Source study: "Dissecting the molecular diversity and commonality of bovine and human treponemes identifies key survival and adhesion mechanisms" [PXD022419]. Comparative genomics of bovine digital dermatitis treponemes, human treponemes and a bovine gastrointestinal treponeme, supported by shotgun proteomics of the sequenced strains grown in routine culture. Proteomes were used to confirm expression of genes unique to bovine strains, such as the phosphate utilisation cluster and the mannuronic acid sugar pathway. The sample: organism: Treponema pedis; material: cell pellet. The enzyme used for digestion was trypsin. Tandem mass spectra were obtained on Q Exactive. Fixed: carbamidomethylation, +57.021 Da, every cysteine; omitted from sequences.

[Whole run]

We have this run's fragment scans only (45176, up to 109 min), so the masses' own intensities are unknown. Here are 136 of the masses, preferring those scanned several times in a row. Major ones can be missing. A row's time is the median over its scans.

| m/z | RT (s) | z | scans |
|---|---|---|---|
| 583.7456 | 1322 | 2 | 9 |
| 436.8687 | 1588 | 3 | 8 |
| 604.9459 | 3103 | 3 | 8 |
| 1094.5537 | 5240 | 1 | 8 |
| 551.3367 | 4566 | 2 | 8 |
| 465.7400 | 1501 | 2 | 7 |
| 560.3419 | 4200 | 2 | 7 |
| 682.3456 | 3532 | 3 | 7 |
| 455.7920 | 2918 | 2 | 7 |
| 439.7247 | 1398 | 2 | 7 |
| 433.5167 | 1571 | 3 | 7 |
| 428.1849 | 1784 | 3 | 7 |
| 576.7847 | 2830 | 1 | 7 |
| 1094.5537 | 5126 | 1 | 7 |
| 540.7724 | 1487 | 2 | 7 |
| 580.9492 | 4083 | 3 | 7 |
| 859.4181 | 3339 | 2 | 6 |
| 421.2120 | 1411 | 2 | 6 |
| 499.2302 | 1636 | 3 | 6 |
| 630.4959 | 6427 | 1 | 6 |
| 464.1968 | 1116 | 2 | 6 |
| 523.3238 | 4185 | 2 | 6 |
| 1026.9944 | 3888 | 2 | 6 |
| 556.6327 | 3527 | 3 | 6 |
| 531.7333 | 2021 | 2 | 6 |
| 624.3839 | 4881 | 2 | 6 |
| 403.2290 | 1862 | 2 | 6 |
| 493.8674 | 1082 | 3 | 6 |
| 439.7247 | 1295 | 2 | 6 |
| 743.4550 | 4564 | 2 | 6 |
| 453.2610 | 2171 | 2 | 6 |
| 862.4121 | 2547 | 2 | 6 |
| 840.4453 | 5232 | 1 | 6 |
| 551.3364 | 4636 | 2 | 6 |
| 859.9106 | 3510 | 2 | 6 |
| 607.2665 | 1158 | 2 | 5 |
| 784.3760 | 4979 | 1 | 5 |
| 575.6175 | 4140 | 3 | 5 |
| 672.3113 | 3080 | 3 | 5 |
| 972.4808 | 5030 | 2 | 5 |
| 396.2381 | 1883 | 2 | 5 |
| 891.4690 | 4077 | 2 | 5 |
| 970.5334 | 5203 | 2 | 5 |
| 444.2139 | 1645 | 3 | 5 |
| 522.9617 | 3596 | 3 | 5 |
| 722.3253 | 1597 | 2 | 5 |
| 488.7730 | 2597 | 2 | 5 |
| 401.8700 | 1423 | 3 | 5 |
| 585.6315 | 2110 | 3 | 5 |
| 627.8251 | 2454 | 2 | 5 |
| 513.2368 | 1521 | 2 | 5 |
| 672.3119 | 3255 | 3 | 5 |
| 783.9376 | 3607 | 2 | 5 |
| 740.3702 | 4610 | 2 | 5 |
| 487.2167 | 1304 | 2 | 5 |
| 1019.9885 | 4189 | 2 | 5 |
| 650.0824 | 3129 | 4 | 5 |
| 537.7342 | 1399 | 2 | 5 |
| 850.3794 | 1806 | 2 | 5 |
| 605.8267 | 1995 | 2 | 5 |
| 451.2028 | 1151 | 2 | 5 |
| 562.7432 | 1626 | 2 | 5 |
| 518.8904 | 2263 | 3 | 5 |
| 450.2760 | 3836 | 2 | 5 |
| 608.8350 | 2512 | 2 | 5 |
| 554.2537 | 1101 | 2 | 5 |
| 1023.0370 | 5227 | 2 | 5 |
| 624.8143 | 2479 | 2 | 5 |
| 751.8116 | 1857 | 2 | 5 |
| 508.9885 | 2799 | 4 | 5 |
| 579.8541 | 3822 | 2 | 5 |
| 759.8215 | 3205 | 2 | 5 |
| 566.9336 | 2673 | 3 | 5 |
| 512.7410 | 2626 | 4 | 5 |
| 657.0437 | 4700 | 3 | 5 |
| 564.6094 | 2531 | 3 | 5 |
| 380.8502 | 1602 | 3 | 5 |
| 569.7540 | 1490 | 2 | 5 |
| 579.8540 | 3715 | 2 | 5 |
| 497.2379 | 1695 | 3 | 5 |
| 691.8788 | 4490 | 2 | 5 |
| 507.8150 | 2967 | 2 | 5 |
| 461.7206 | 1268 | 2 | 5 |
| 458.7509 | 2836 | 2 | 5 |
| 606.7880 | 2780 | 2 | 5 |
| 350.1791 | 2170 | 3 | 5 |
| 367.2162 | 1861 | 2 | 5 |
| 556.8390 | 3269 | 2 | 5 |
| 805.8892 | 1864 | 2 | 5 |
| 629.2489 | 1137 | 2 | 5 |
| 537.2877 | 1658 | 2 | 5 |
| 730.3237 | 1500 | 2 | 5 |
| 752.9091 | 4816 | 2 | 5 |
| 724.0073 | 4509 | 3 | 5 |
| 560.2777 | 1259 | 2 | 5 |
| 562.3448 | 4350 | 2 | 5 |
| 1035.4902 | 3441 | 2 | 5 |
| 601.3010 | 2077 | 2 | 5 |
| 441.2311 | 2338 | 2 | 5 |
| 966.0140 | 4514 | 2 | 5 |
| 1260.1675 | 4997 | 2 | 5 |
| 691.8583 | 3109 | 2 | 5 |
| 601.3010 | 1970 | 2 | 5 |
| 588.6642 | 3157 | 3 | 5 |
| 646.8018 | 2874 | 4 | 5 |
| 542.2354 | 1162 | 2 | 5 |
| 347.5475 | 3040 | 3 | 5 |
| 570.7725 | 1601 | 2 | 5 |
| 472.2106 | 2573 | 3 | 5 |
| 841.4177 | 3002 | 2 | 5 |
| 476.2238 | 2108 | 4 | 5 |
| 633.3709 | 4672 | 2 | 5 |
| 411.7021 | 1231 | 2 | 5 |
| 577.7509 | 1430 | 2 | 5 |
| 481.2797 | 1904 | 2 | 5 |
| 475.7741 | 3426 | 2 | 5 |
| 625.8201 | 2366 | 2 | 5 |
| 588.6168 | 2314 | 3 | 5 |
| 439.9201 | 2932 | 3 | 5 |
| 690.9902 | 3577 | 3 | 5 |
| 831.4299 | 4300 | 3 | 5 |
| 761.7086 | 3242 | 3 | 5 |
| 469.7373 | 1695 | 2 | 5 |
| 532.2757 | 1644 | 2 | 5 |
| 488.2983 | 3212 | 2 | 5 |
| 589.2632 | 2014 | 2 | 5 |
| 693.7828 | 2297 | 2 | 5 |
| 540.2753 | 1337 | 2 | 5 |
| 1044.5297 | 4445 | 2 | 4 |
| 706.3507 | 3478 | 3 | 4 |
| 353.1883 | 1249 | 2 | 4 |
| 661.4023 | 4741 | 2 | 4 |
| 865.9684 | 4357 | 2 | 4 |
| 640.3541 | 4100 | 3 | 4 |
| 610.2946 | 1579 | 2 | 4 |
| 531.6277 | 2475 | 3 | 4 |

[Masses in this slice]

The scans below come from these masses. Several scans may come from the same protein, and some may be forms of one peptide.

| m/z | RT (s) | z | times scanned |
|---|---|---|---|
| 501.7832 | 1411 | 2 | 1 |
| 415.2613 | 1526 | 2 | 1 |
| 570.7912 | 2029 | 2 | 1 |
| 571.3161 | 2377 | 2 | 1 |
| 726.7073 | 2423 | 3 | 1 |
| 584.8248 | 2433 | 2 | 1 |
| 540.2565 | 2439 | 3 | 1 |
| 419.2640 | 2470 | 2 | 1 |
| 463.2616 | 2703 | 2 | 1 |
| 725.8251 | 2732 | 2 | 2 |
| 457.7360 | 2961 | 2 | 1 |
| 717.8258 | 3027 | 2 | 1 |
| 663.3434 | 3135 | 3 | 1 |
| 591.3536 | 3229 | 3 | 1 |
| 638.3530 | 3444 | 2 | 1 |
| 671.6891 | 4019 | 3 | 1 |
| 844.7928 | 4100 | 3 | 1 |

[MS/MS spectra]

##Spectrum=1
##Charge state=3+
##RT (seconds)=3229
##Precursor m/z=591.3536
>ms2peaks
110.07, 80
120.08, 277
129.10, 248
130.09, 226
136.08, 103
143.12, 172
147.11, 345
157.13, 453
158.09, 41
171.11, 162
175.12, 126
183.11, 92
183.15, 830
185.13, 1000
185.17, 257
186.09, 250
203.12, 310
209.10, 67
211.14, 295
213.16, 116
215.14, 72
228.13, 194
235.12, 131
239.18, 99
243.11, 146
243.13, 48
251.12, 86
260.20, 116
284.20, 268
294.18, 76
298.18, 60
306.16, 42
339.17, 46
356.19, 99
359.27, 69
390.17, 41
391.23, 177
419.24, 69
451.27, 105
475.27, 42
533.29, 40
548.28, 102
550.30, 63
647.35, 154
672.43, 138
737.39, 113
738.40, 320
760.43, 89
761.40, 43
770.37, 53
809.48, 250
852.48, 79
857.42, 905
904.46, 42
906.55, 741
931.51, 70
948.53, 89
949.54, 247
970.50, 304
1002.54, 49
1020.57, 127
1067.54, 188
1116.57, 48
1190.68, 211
Proposed peptide: IAVLNAGLNPHAIEVLK
Posterior probability: 99%
Protein: CpXC domain-containing protein (TPE_1205, S5ZU52, Treponema pedis)
Labelled peaks: y(1) 147.11; y(2) 260.20; y(3) 359.27; y(6) 672.43; y(7) 809.48; y(8) 906.55; y(11) 1190.68; b(2) 185.13; b(3) 284.20; y(1)-H2O 129.10; y(1)-NH3 130.09; a(2) 157.13; int(NAG) 243.11; int(PHA) 306.16; int(LNAG) 356.19; int(PHAI) 419.24; int(PHAIE) 548.28; int(PHAIEV) 647.35; H immonium 110.07

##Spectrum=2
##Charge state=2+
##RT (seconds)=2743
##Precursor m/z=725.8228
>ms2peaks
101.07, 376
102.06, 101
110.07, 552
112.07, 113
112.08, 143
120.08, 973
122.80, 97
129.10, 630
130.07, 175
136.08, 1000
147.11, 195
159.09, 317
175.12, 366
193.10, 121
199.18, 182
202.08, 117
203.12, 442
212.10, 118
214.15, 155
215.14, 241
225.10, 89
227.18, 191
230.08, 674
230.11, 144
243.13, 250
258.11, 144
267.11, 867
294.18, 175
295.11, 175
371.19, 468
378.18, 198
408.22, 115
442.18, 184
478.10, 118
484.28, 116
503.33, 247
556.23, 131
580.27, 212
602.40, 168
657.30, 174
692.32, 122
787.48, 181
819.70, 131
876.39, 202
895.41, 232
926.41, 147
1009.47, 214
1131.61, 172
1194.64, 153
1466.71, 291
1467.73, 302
Proposed peptide: M(ox)FFNSVEGDNFK
Posterior probability: 99%
Protein: CpXC domain-containing protein (TPE_1205, S5ZU52, Treponema pedis)
Labelled peaks: y(1) 147.11; y(2) 294.18; y(3) 408.22; y(5) 580.27; y(8) 895.41; y(9) 1009.47; b(2) 295.11; b(3) 442.18; b(4) 556.23; y(1)-H2O 129.10; b(3)-CH4SO 378.18; a(2) 267.11; E immonium 102.06; F immonium 120.08

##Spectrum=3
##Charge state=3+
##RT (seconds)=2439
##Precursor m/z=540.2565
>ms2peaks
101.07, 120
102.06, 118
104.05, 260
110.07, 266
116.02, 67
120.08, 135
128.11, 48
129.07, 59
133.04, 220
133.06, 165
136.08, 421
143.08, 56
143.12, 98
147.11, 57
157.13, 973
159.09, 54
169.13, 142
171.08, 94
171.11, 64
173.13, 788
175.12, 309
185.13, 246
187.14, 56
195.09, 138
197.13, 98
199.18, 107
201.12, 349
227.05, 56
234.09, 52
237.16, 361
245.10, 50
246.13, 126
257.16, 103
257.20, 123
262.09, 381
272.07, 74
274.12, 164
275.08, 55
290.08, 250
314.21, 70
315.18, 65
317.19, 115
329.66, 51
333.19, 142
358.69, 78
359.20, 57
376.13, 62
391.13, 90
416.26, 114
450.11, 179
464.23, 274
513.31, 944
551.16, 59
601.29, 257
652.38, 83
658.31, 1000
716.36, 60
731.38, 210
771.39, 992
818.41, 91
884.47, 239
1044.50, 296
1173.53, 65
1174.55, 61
Proposed peptide: ALTCECIIGHMASR
Posterior probability: 99%
Protein: Metal dependent phosphohydrolase (TPE_1432, S5ZMV1, Treponema pedis)
Labelled peaks: y(1) 175.12; y(3) 333.19; y(4) 464.23; y(5) 601.29; y(6) 658.31; y(6)²⁺ 329.66; y(7) 771.39; y(8) 884.47; y(9) 1044.50; b(2) 185.13; y(3)-H2O 315.18; a(2) 157.13; int(IG-CO) 143.12; int(IG) 171.11; int(GH) 195.09; int(TC-CO) 234.09; int(CI-CO) 246.13; int(TC) 262.09; int(CE-H2O) 272.07; int(CI) 274.12; int(CE) 290.08; int(TCE) 391.13; int(CEC) 450.11; int(TCEC) 551.16; E immonium 102.06; M immonium 104.05; H immonium 110.07; C(cam) immonium 133.04
Probable co-eluting peptide: TVIICNTSSMPVAAR, 3+, precursor 540.61. Ions: b(2) 201.12; b(3) 314.21; y(3) 317.19; y(4) 416.26; y(5) 513.31; y(7) 731.38; y(8) 818.41

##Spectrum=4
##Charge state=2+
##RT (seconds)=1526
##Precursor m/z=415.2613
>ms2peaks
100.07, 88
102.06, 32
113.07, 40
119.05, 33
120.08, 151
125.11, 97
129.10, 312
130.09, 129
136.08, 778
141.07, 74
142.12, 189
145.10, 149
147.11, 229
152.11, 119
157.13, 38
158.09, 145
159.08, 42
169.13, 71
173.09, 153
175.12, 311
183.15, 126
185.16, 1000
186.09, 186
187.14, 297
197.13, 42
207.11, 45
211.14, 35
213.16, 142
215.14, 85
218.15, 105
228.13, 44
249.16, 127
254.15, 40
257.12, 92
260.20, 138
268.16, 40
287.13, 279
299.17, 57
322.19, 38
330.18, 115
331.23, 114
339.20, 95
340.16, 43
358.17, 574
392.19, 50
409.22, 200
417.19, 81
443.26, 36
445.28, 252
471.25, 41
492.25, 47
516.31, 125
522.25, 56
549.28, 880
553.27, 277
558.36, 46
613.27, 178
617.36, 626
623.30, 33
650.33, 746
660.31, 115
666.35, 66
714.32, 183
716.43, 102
Proposed peptide: LVTANAIK
Posterior probability: 98%
Protein: Metal dependent phosphohydrolase (TPE_1432, S5ZMV1, Treponema pedis)
Labelled peaks: y(1) 147.11; y(2) 260.20; y(3) 331.23; y(4) 445.28; y(5) 516.31; y(6) 617.36; y(7) 716.43; b(2) 213.16; y(1)-H2O 129.10; y(1)-NH3 130.09; a(2) 185.16; int(ANA) 257.12; int(TAN) 287.13; int(NAI) 299.17; int(TANA) 358.17

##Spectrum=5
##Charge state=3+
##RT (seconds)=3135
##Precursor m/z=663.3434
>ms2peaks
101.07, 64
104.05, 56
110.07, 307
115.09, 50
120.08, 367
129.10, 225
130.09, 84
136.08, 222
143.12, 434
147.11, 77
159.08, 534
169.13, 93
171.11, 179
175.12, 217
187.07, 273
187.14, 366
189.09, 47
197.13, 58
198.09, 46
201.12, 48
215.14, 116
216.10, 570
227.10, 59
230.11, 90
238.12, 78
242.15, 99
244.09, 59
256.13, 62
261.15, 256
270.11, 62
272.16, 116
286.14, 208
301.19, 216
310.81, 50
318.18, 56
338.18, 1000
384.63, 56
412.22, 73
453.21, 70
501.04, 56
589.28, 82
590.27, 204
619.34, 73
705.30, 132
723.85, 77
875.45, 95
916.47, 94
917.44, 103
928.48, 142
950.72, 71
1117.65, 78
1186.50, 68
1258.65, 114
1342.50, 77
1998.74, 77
Proposed peptide: none found

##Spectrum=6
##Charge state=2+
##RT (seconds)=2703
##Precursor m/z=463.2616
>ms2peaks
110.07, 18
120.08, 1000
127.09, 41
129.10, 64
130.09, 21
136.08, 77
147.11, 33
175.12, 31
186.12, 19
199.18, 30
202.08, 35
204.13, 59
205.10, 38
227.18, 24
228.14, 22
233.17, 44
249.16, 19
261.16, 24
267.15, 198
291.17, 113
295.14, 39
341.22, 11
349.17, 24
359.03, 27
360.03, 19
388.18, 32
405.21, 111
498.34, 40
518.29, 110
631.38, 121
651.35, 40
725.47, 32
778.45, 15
Proposed peptide: FFILNSGK
Posterior probability: 99%
Protein: CpXC domain-containing protein (TPE_1205, S5ZU52, Treponema pedis)
Labelled peaks: y(1) 147.11; y(2) 204.13; y(3) 291.17; y(4) 405.21; y(5) 518.29; y(6) 631.38; y(7) 778.45; b(2) 295.14; y(1)-H2O 129.10; y(1)-NH3 130.09; y(2)-H2O 186.12; y(4)-NH3 388.18; a(2) 267.15; int(IL-CO) 199.18; int(NS) 202.08; int(IL) 227.18; int(LN) 228.14; int(FI-CO) 233.17; int(FI) 261.16; int(ILN) 341.22; F immonium 120.08

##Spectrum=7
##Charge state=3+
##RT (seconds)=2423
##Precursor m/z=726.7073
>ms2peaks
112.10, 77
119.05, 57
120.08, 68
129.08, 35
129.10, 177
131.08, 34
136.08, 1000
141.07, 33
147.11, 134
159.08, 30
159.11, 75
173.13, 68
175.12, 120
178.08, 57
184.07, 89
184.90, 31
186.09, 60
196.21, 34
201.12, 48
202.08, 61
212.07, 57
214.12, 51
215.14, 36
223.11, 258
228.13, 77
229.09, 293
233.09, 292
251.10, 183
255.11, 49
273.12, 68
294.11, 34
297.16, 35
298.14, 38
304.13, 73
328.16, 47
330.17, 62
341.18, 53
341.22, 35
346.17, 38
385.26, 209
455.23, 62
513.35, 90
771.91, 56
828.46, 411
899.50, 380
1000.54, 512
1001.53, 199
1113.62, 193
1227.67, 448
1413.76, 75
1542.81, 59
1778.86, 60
Proposed peptide: YSANSIESVNITAGEEKPIR
Posterior probability: 99%
Protein: Metal dependent phosphohydrolase (TPE_1432, S5ZMV1, Treponema pedis)
Labelled peaks: y(1) 175.12; y(3) 385.26; y(4) 513.35; y(7) 828.46; y(8) 899.50; y(9) 1000.54; y(10) 1113.62; y(11) 1227.67; y(13) 1413.76; y(14) 1542.81; y(14)²⁺ 771.91; b(2) 251.10; b(2)-H2O 233.09; b(3)-H2O 304.13; a(2) 223.11; int(SA-CO) 131.08; int(SA-H2O) 141.07; int(SA) 159.08; int(SI-CO) 173.13; int(NS-H2O) 184.07; int(AN) 186.09; int(SI) 201.12; int(NS) 202.08; int(VN) 214.12; int(NI) 228.13; int(SAN-H2O) 255.11; int(SAN) 273.12; int(SIE) 330.17; Y immonium 136.08

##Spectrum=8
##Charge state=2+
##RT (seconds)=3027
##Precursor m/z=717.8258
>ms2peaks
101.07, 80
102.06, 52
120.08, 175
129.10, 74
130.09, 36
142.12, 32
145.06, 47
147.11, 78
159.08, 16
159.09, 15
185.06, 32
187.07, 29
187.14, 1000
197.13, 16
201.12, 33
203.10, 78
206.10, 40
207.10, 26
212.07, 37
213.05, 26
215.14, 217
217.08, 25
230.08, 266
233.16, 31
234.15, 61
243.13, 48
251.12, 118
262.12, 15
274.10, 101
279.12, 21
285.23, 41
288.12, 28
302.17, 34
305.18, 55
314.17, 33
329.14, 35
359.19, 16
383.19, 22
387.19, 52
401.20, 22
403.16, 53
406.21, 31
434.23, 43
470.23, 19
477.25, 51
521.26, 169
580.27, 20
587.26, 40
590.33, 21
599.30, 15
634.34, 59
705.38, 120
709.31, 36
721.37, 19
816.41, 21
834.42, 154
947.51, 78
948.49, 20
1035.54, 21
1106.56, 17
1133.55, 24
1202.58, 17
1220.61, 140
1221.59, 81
Relative to scan 2, this peptide measures about 15.99 Da lighter. The peaks in common include that scan's y(1) and y(5). Shifted by that mass: scan 2's b(2) to 279.12.
Proposed peptide: MFFNSVEGDNFK
Posterior probability: 90%
Protein: CpXC domain-containing protein (TPE_1205, S5ZU52, Treponema pedis)
Labelled peaks: y(1) 147.11; y(5) 580.27; y(6) 709.31; b(2) 279.12; y(1)-H2O 129.10; y(1)-NH3 130.09; a(2) 251.12; E immonium 102.06; F immonium 120.08
Probable co-eluting peptide: TLSGEIEALSEASK, 2+, precursor 717.87. Ions: b(2) 215.14; y(2) 234.15; b(3) 302.17; y(3) 305.18; b(4) 359.19; y(4) 434.23; y(5) 521.26; y(6) 634.34; y(7) 705.38; y(8) 834.42; y(12) 1220.61

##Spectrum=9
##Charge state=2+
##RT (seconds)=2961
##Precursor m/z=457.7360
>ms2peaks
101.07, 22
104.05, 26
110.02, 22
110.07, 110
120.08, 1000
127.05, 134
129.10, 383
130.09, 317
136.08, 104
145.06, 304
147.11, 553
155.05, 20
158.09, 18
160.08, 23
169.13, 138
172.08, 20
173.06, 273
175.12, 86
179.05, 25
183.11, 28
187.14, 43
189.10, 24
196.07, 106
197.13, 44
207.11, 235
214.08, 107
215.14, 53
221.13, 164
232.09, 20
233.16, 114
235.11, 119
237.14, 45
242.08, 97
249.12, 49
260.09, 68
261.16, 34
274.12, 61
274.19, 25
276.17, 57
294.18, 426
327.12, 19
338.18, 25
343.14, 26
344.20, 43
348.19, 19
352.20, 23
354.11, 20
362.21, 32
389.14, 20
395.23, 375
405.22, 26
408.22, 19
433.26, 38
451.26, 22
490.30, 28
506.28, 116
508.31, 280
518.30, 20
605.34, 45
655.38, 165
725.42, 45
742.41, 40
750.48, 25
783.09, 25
Proposed peptide: DGSFLTFK
Posterior probability: 99%
Protein: CpXC domain-containing protein (TPE_1205, S5ZU52, Treponema pedis)
Labelled peaks: y(1) 147.11; y(2) 294.18; y(3) 395.23; y(4) 508.31; y(5) 655.38; y(6) 742.41; b(2) 173.06; b(3) 260.09; y(1)-H2O 129.10; y(1)-NH3 130.09; y(2)-H2O 276.17; y(4)-H2O 490.30; b(2)-H2O 155.05; b(3)-H2O 242.08; b(4)-H2O 389.14; a(2) 145.06; a(3) 232.09; int(LT-CO) 187.14; int(LT-H2O) 197.13; int(SF-CO) 207.11; int(LT) 215.14; int(TF-CO) 221.13; int(FL-CO) 233.16; int(SF) 235.11; int(TF) 249.12; int(FL) 261.16; int(FLT-H2O) 344.20; int(SFL) 348.19; int(FLT) 362.21; int(GSFL) 405.22; F immonium 120.08

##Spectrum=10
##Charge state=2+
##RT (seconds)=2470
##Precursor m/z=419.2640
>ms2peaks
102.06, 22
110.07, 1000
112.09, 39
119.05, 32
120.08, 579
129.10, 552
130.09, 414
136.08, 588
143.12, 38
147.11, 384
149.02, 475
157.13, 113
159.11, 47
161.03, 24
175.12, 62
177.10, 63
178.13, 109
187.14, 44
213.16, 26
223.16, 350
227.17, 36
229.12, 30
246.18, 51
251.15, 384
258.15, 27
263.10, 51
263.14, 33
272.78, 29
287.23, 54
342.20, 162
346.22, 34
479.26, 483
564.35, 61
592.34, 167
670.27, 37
Proposed peptide: HLLDLVK
Posterior probability: 85%
Alternatives: none of these (confidence 15%)
Protein: Metal dependent phosphohydrolase (TPE_1432, S5ZMV1, Treponema pedis)
Labelled peaks: y(1) 147.11; y(2) 246.18; b(2) 251.15; b(4) 479.26; b(5) 592.34; y(1)-H2O 129.10; y(1)-NH3 130.09; b(3)-H2O 346.22; a(2) 223.16; a(5) 564.35; int(LV) 213.16; int(LL) 227.17; int(LD) 229.12; int(LLD) 342.20; H immonium 110.07

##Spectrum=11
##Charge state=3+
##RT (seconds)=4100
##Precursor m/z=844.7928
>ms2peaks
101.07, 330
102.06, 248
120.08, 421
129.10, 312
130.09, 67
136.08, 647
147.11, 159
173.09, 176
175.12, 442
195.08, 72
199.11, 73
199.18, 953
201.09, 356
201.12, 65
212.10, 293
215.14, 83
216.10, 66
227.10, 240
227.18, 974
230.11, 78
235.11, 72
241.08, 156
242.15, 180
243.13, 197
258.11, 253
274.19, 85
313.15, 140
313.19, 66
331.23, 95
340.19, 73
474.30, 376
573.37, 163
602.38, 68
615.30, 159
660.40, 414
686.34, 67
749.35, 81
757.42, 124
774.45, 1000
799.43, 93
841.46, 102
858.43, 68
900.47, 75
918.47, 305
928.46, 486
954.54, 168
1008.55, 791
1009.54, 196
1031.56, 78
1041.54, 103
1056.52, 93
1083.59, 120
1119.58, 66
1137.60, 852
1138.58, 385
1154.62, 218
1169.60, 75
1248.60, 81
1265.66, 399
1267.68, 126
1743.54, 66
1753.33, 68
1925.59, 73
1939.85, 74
Proposed peptide: ILIEDKEIEALQEYANSVSIVR
Posterior probability: 99%
Protein: Metal dependent phosphohydrolase (TPE_1432, S5ZMV1, Treponema pedis)
Labelled peaks: y(1) 175.12; y(2) 274.19; y(4) 474.30; y(5) 573.37; y(6) 660.40; y(7) 774.45; y(9) 1008.55; y(10) 1137.60; y(11) 1265.66; b(2) 227.18; b(7) 841.46; b(8) 954.54; b(9) 1083.59; b(10) 1154.62; y(7)-NH3 757.42; y(10)-H2O 1119.58; y(11)-NH3 1248.60; b(16)-NH3²⁺ 928.46; a(2) 199.18; int(EA-CO) 173.09; int(EA) 201.09; int(SI) 201.12; int(IE-CO) 215.14; int(QE-CO) 230.11; int(YA) 235.11; int(LQ) 242.15; int(IE) 243.13; int(QE) 258.11; int(ALQ) 313.19; Q immonium 101.07; E immonium 102.06; Y immonium 136.08

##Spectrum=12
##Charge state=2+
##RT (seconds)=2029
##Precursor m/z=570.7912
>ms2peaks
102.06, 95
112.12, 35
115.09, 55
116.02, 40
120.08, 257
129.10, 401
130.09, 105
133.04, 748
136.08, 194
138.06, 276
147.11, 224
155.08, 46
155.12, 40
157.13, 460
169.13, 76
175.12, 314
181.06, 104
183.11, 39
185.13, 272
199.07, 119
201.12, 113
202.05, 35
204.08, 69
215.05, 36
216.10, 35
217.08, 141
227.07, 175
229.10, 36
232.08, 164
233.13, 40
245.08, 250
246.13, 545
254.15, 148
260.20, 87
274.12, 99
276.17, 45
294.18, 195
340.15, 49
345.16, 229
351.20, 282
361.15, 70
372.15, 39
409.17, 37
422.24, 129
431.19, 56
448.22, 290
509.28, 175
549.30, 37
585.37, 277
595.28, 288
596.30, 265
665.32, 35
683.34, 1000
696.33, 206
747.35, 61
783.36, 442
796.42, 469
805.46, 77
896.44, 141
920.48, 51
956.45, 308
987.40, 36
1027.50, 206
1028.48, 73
Proposed peptide: IACLSSSAGFK
Posterior probability: 99%
Protein: CpXC domain-containing protein (TPE_1205, S5ZU52, Treponema pedis)
Labelled peaks: y(1) 147.11; y(2) 294.18; y(3) 351.20; y(4) 422.24; y(5) 509.28; y(6) 596.30; y(7) 683.34; y(8) 796.42; y(9) 956.45; y(10) 1027.50; b(2) 185.13; b(3) 345.16; y(1)-H2O 129.10; y(1)-NH3 130.09; y(2)-H2O 276.17; y(7)-H2O 665.32; a(2) 157.13; int(LS-H2O) 183.11; int(LS) 201.12; int(AC-CO) 204.08; int(SAG) 216.10; int(AC) 232.08; int(CL-CO) 246.13; int(CL) 274.12; int(CLS) 361.15; F immonium 120.08; C(cam) immonium 133.04
Probable co-eluting peptide: EDLSTFGSER, 2+, precursor 570.76. Ions: y(1) 175.12; b(2) 245.08; y(4) 448.22; y(5) 595.28; y(6) 696.33; y(7) 783.36

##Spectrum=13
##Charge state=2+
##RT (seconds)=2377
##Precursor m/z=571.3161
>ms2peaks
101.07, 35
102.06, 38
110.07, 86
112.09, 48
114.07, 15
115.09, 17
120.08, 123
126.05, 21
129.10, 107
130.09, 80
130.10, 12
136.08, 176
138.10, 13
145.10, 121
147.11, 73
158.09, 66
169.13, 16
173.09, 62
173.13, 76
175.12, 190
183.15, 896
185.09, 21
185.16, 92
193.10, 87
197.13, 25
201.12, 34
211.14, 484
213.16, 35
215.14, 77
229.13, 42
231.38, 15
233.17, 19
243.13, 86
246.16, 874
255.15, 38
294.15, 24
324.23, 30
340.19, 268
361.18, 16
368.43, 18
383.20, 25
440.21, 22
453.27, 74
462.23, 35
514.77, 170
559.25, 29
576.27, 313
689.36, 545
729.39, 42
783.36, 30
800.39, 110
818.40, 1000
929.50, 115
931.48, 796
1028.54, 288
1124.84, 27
Proposed peptide: IPLELNTDAR
Posterior probability: 99%
Protein: Metal dependent phosphohydrolase (TPE_1432, S5ZMV1, Treponema pedis)
Labelled peaks: y(1) 175.12; y(2) 246.16; y(3) 361.18; y(4) 462.23; y(5) 576.27; y(6) 689.36; y(7) 818.40; y(8) 931.48; y(9) 1028.54; y(9)²⁺ 514.77; b(2) 211.14; b(3) 324.23; b(4) 453.27; y(1)-NH3 158.09; y(2)-NH3 229.13; y(5)-NH3 559.25; y(7)-H2O 800.39; a(2) 183.15; int(LE-CO) 215.14; int(LE) 243.13; int(PLE) 340.19; E immonium 102.06; R-NH3 immonium 112.09

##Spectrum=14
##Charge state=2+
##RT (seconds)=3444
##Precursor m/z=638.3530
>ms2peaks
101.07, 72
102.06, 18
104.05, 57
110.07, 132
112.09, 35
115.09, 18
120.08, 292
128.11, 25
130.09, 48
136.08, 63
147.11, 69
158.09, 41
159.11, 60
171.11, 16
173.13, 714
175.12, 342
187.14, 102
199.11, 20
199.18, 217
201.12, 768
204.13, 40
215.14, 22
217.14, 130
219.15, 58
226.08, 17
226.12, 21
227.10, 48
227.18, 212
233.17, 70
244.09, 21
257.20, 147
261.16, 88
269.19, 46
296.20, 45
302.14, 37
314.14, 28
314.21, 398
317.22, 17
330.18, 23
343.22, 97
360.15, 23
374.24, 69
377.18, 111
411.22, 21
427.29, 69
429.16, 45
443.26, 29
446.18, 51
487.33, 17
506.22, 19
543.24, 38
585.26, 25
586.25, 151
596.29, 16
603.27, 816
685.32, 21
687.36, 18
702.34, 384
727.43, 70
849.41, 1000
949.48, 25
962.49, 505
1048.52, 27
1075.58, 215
Proposed peptide: SILLFVPESDR
Posterior probability: 99%
Protein: CpXC domain-containing protein (TPE_1205, S5ZU52, Treponema pedis)
Labelled peaks: y(1) 175.12; y(3) 377.18; y(4) 506.22; y(5) 603.27; y(5)²⁺ 302.14; y(6) 702.34; y(7) 849.41; y(8) 962.49; y(9) 1075.58; b(2) 201.12; b(3) 314.21; b(4) 427.29; y(1)-NH3 158.09; y(3)-NH3 360.15; y(5)-H2O 585.26; y(5)-NH3 586.25; y(6)-NH3 685.32; b(3)-H2O 296.20; a(2) 173.13; int(PE-CO) 199.11; int(IL-CO) 199.18; int(PE) 227.10; int(IL) 227.18; int(LF-CO) 233.17; int(LF) 261.16; int(PES) 314.14; int(LLF) 374.24; int(PESD) 429.16; int(ILLF) 487.33; E immonium 102.06; R-NH3 immonium 112.09; F immonium 120.08

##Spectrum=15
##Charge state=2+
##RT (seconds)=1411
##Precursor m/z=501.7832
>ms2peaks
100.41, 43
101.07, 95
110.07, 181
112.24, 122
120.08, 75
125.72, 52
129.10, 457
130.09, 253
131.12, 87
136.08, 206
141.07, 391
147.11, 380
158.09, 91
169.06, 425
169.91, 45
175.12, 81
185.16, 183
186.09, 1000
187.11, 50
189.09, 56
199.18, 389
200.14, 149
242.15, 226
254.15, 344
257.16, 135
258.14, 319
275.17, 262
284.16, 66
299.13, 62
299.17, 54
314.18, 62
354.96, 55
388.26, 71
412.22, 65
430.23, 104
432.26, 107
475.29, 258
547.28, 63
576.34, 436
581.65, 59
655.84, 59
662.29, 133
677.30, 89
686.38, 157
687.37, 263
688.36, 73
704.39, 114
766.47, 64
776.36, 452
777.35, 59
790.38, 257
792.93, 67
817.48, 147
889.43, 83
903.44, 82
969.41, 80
Proposed peptide: ANIQTSLQK
Posterior probability: 99%
Protein: Metal dependent phosphohydrolase (TPE_1432, S5ZMV1, Treponema pedis)
Labelled peaks: y(1) 147.11; y(2) 275.17; y(3) 388.26; y(4) 475.29; y(5) 576.34; y(6) 704.39; y(7) 817.48; b(2) 186.09; b(3) 299.17; y(1)-H2O 129.10; y(1)-NH3 130.09; y(2)-H2O 257.16; y(2)-NH3 258.14; y(6)-H2O 686.38; y(6)-NH3 687.37; b(2)-NH3 169.06; a(2) 158.09; int(TS) 189.09; int(IQ) 242.15; int(IQTS) 430.23; Q immonium 101.07

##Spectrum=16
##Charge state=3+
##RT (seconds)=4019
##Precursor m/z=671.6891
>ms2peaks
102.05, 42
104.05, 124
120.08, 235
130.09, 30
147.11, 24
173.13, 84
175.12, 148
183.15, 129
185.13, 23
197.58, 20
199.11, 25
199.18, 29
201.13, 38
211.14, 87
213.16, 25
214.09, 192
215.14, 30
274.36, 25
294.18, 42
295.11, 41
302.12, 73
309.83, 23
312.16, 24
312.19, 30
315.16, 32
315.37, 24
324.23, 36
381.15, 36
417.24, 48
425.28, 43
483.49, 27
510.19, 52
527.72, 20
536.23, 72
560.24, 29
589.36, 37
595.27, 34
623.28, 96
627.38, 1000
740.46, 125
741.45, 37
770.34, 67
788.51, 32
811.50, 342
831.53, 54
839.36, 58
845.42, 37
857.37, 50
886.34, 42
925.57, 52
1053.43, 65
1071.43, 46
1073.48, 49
Proposed peptide: QDHEIFSMTLALPIIER
Posterior probability: 99%
Protein: Metal dependent phosphohydrolase (TPE_1432, S5ZMV1, Treponema pedis)
Labelled peaks: y(1) 175.12; y(3) 417.24; y(5) 627.38; y(6) 740.46; y(7) 811.50; b(3) 381.15; b(4) 510.19; b(5) 623.28; b(6) 770.34; b(7) 857.37; b(7)-H2O 839.36; b(9)-H2O²⁺ 536.23; int(LP-CO) 183.15; int(LA) 185.13; int(LP) 211.14; int(TL) 215.14; int(LPI) 324.23; E immonium 102.05; M immonium 104.05; F immonium 120.08

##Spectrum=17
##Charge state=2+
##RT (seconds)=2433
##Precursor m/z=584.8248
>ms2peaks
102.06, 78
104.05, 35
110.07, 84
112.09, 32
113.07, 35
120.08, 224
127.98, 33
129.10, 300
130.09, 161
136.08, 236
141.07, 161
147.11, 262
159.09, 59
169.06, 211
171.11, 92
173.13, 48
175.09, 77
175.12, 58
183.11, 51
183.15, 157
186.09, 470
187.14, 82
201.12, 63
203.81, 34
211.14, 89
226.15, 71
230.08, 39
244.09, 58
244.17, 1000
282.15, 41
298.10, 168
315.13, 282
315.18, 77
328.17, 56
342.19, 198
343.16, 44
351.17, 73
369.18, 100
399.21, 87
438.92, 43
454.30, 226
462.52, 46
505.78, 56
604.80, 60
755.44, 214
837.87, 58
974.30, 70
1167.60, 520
Proposed peptide: ANEVAVMPIPK
Posterior probability: 99%
Protein: CpXC domain-containing protein (TPE_1205, S5ZU52, Treponema pedis)
Labelled peaks: y(1) 147.11; y(2) 244.17; y(4) 454.30; y(7) 755.44; b(2) 186.09; b(3) 315.13; y(1)-H2O 129.10; y(1)-NH3 130.09; y(2)-H2O 226.15; b(2)-NH3 169.06; b(3)-NH3 298.10; int(VA) 171.11; int(PI-CO) 183.15; int(PI) 211.14; int(NE) 244.09; int(VMP) 328.17; int(MPI) 342.19; int(NEV) 343.16; int(AVMP) 399.21; E immonium 102.06; M immonium 104.05

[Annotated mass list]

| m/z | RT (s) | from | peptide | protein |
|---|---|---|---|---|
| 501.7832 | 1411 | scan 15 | ANIQTSLQK | Metal dependent phosphohydrolase (S5ZMV1) |
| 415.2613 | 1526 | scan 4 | LVTANAIK | Metal dependent phosphohydrolase (S5ZMV1) |
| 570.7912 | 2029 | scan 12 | IACLSSSAGFK | CpXC domain-containing protein (S5ZU52) |
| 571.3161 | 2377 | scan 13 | IPLELNTDAR | Metal dependent phosphohydrolase (S5ZMV1) |
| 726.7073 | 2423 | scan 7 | YSANSIESVNITAGEEKPIR | Metal dependent phosphohydrolase (S5ZMV1) |
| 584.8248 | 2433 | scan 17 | ANEVAVMPIPK | CpXC domain-containing protein (S5ZU52) |
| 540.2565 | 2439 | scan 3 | ALTCECIIGHMASR | Metal dependent phosphohydrolase (S5ZMV1) |
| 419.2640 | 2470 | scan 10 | HLLDLVK | Metal dependent phosphohydrolase (S5ZMV1) |
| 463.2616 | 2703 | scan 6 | FFILNSGK | CpXC domain-containing protein (S5ZU52) |
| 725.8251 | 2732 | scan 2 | M(ox)FFNSVEGDNFK | CpXC domain-containing protein (S5ZU52) |
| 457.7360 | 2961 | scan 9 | DGSFLTFK | CpXC domain-containing protein (S5ZU52) |
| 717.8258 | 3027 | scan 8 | MFFNSVEGDNFK | CpXC domain-containing protein (S5ZU52) |
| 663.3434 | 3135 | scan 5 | unknown | - |
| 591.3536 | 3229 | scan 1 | IAVLNAGLNPHAIEVLK | CpXC domain-containing protein (S5ZU52) |
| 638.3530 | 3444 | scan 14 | SILLFVPESDR | CpXC domain-containing protein (S5ZU52) |
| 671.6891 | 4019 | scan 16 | QDHEIFSMTLALPIIER | Metal dependent phosphohydrolase (S5ZMV1) |
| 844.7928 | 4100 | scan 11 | ILIEDKEIEALQEYANSVSIVR | Metal dependent phosphohydrolase (S5ZMV1) |

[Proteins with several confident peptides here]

- Scans 1, 2, 6, 8, 9, 12, 14 and 17: 7 peptides of CpXC domain-containing protein (TPE_1205, S5ZU52, Treponema pedis). These scans cover residues 33-40, 63-84, 116-140, 149-160 and 168-178 of its 218 residues.
- Scans 3, 4, 7, 10, 11, 13, 15 and 16: 8 peptides of Metal dependent phosphohydrolase (TPE_1432, S5ZMV1, Treponema pedis). These scans cover residues 12-18, 29-50, 63-70, 78-86, 115-131, 149-162, 187-196 and 203-222 of its 268 residues.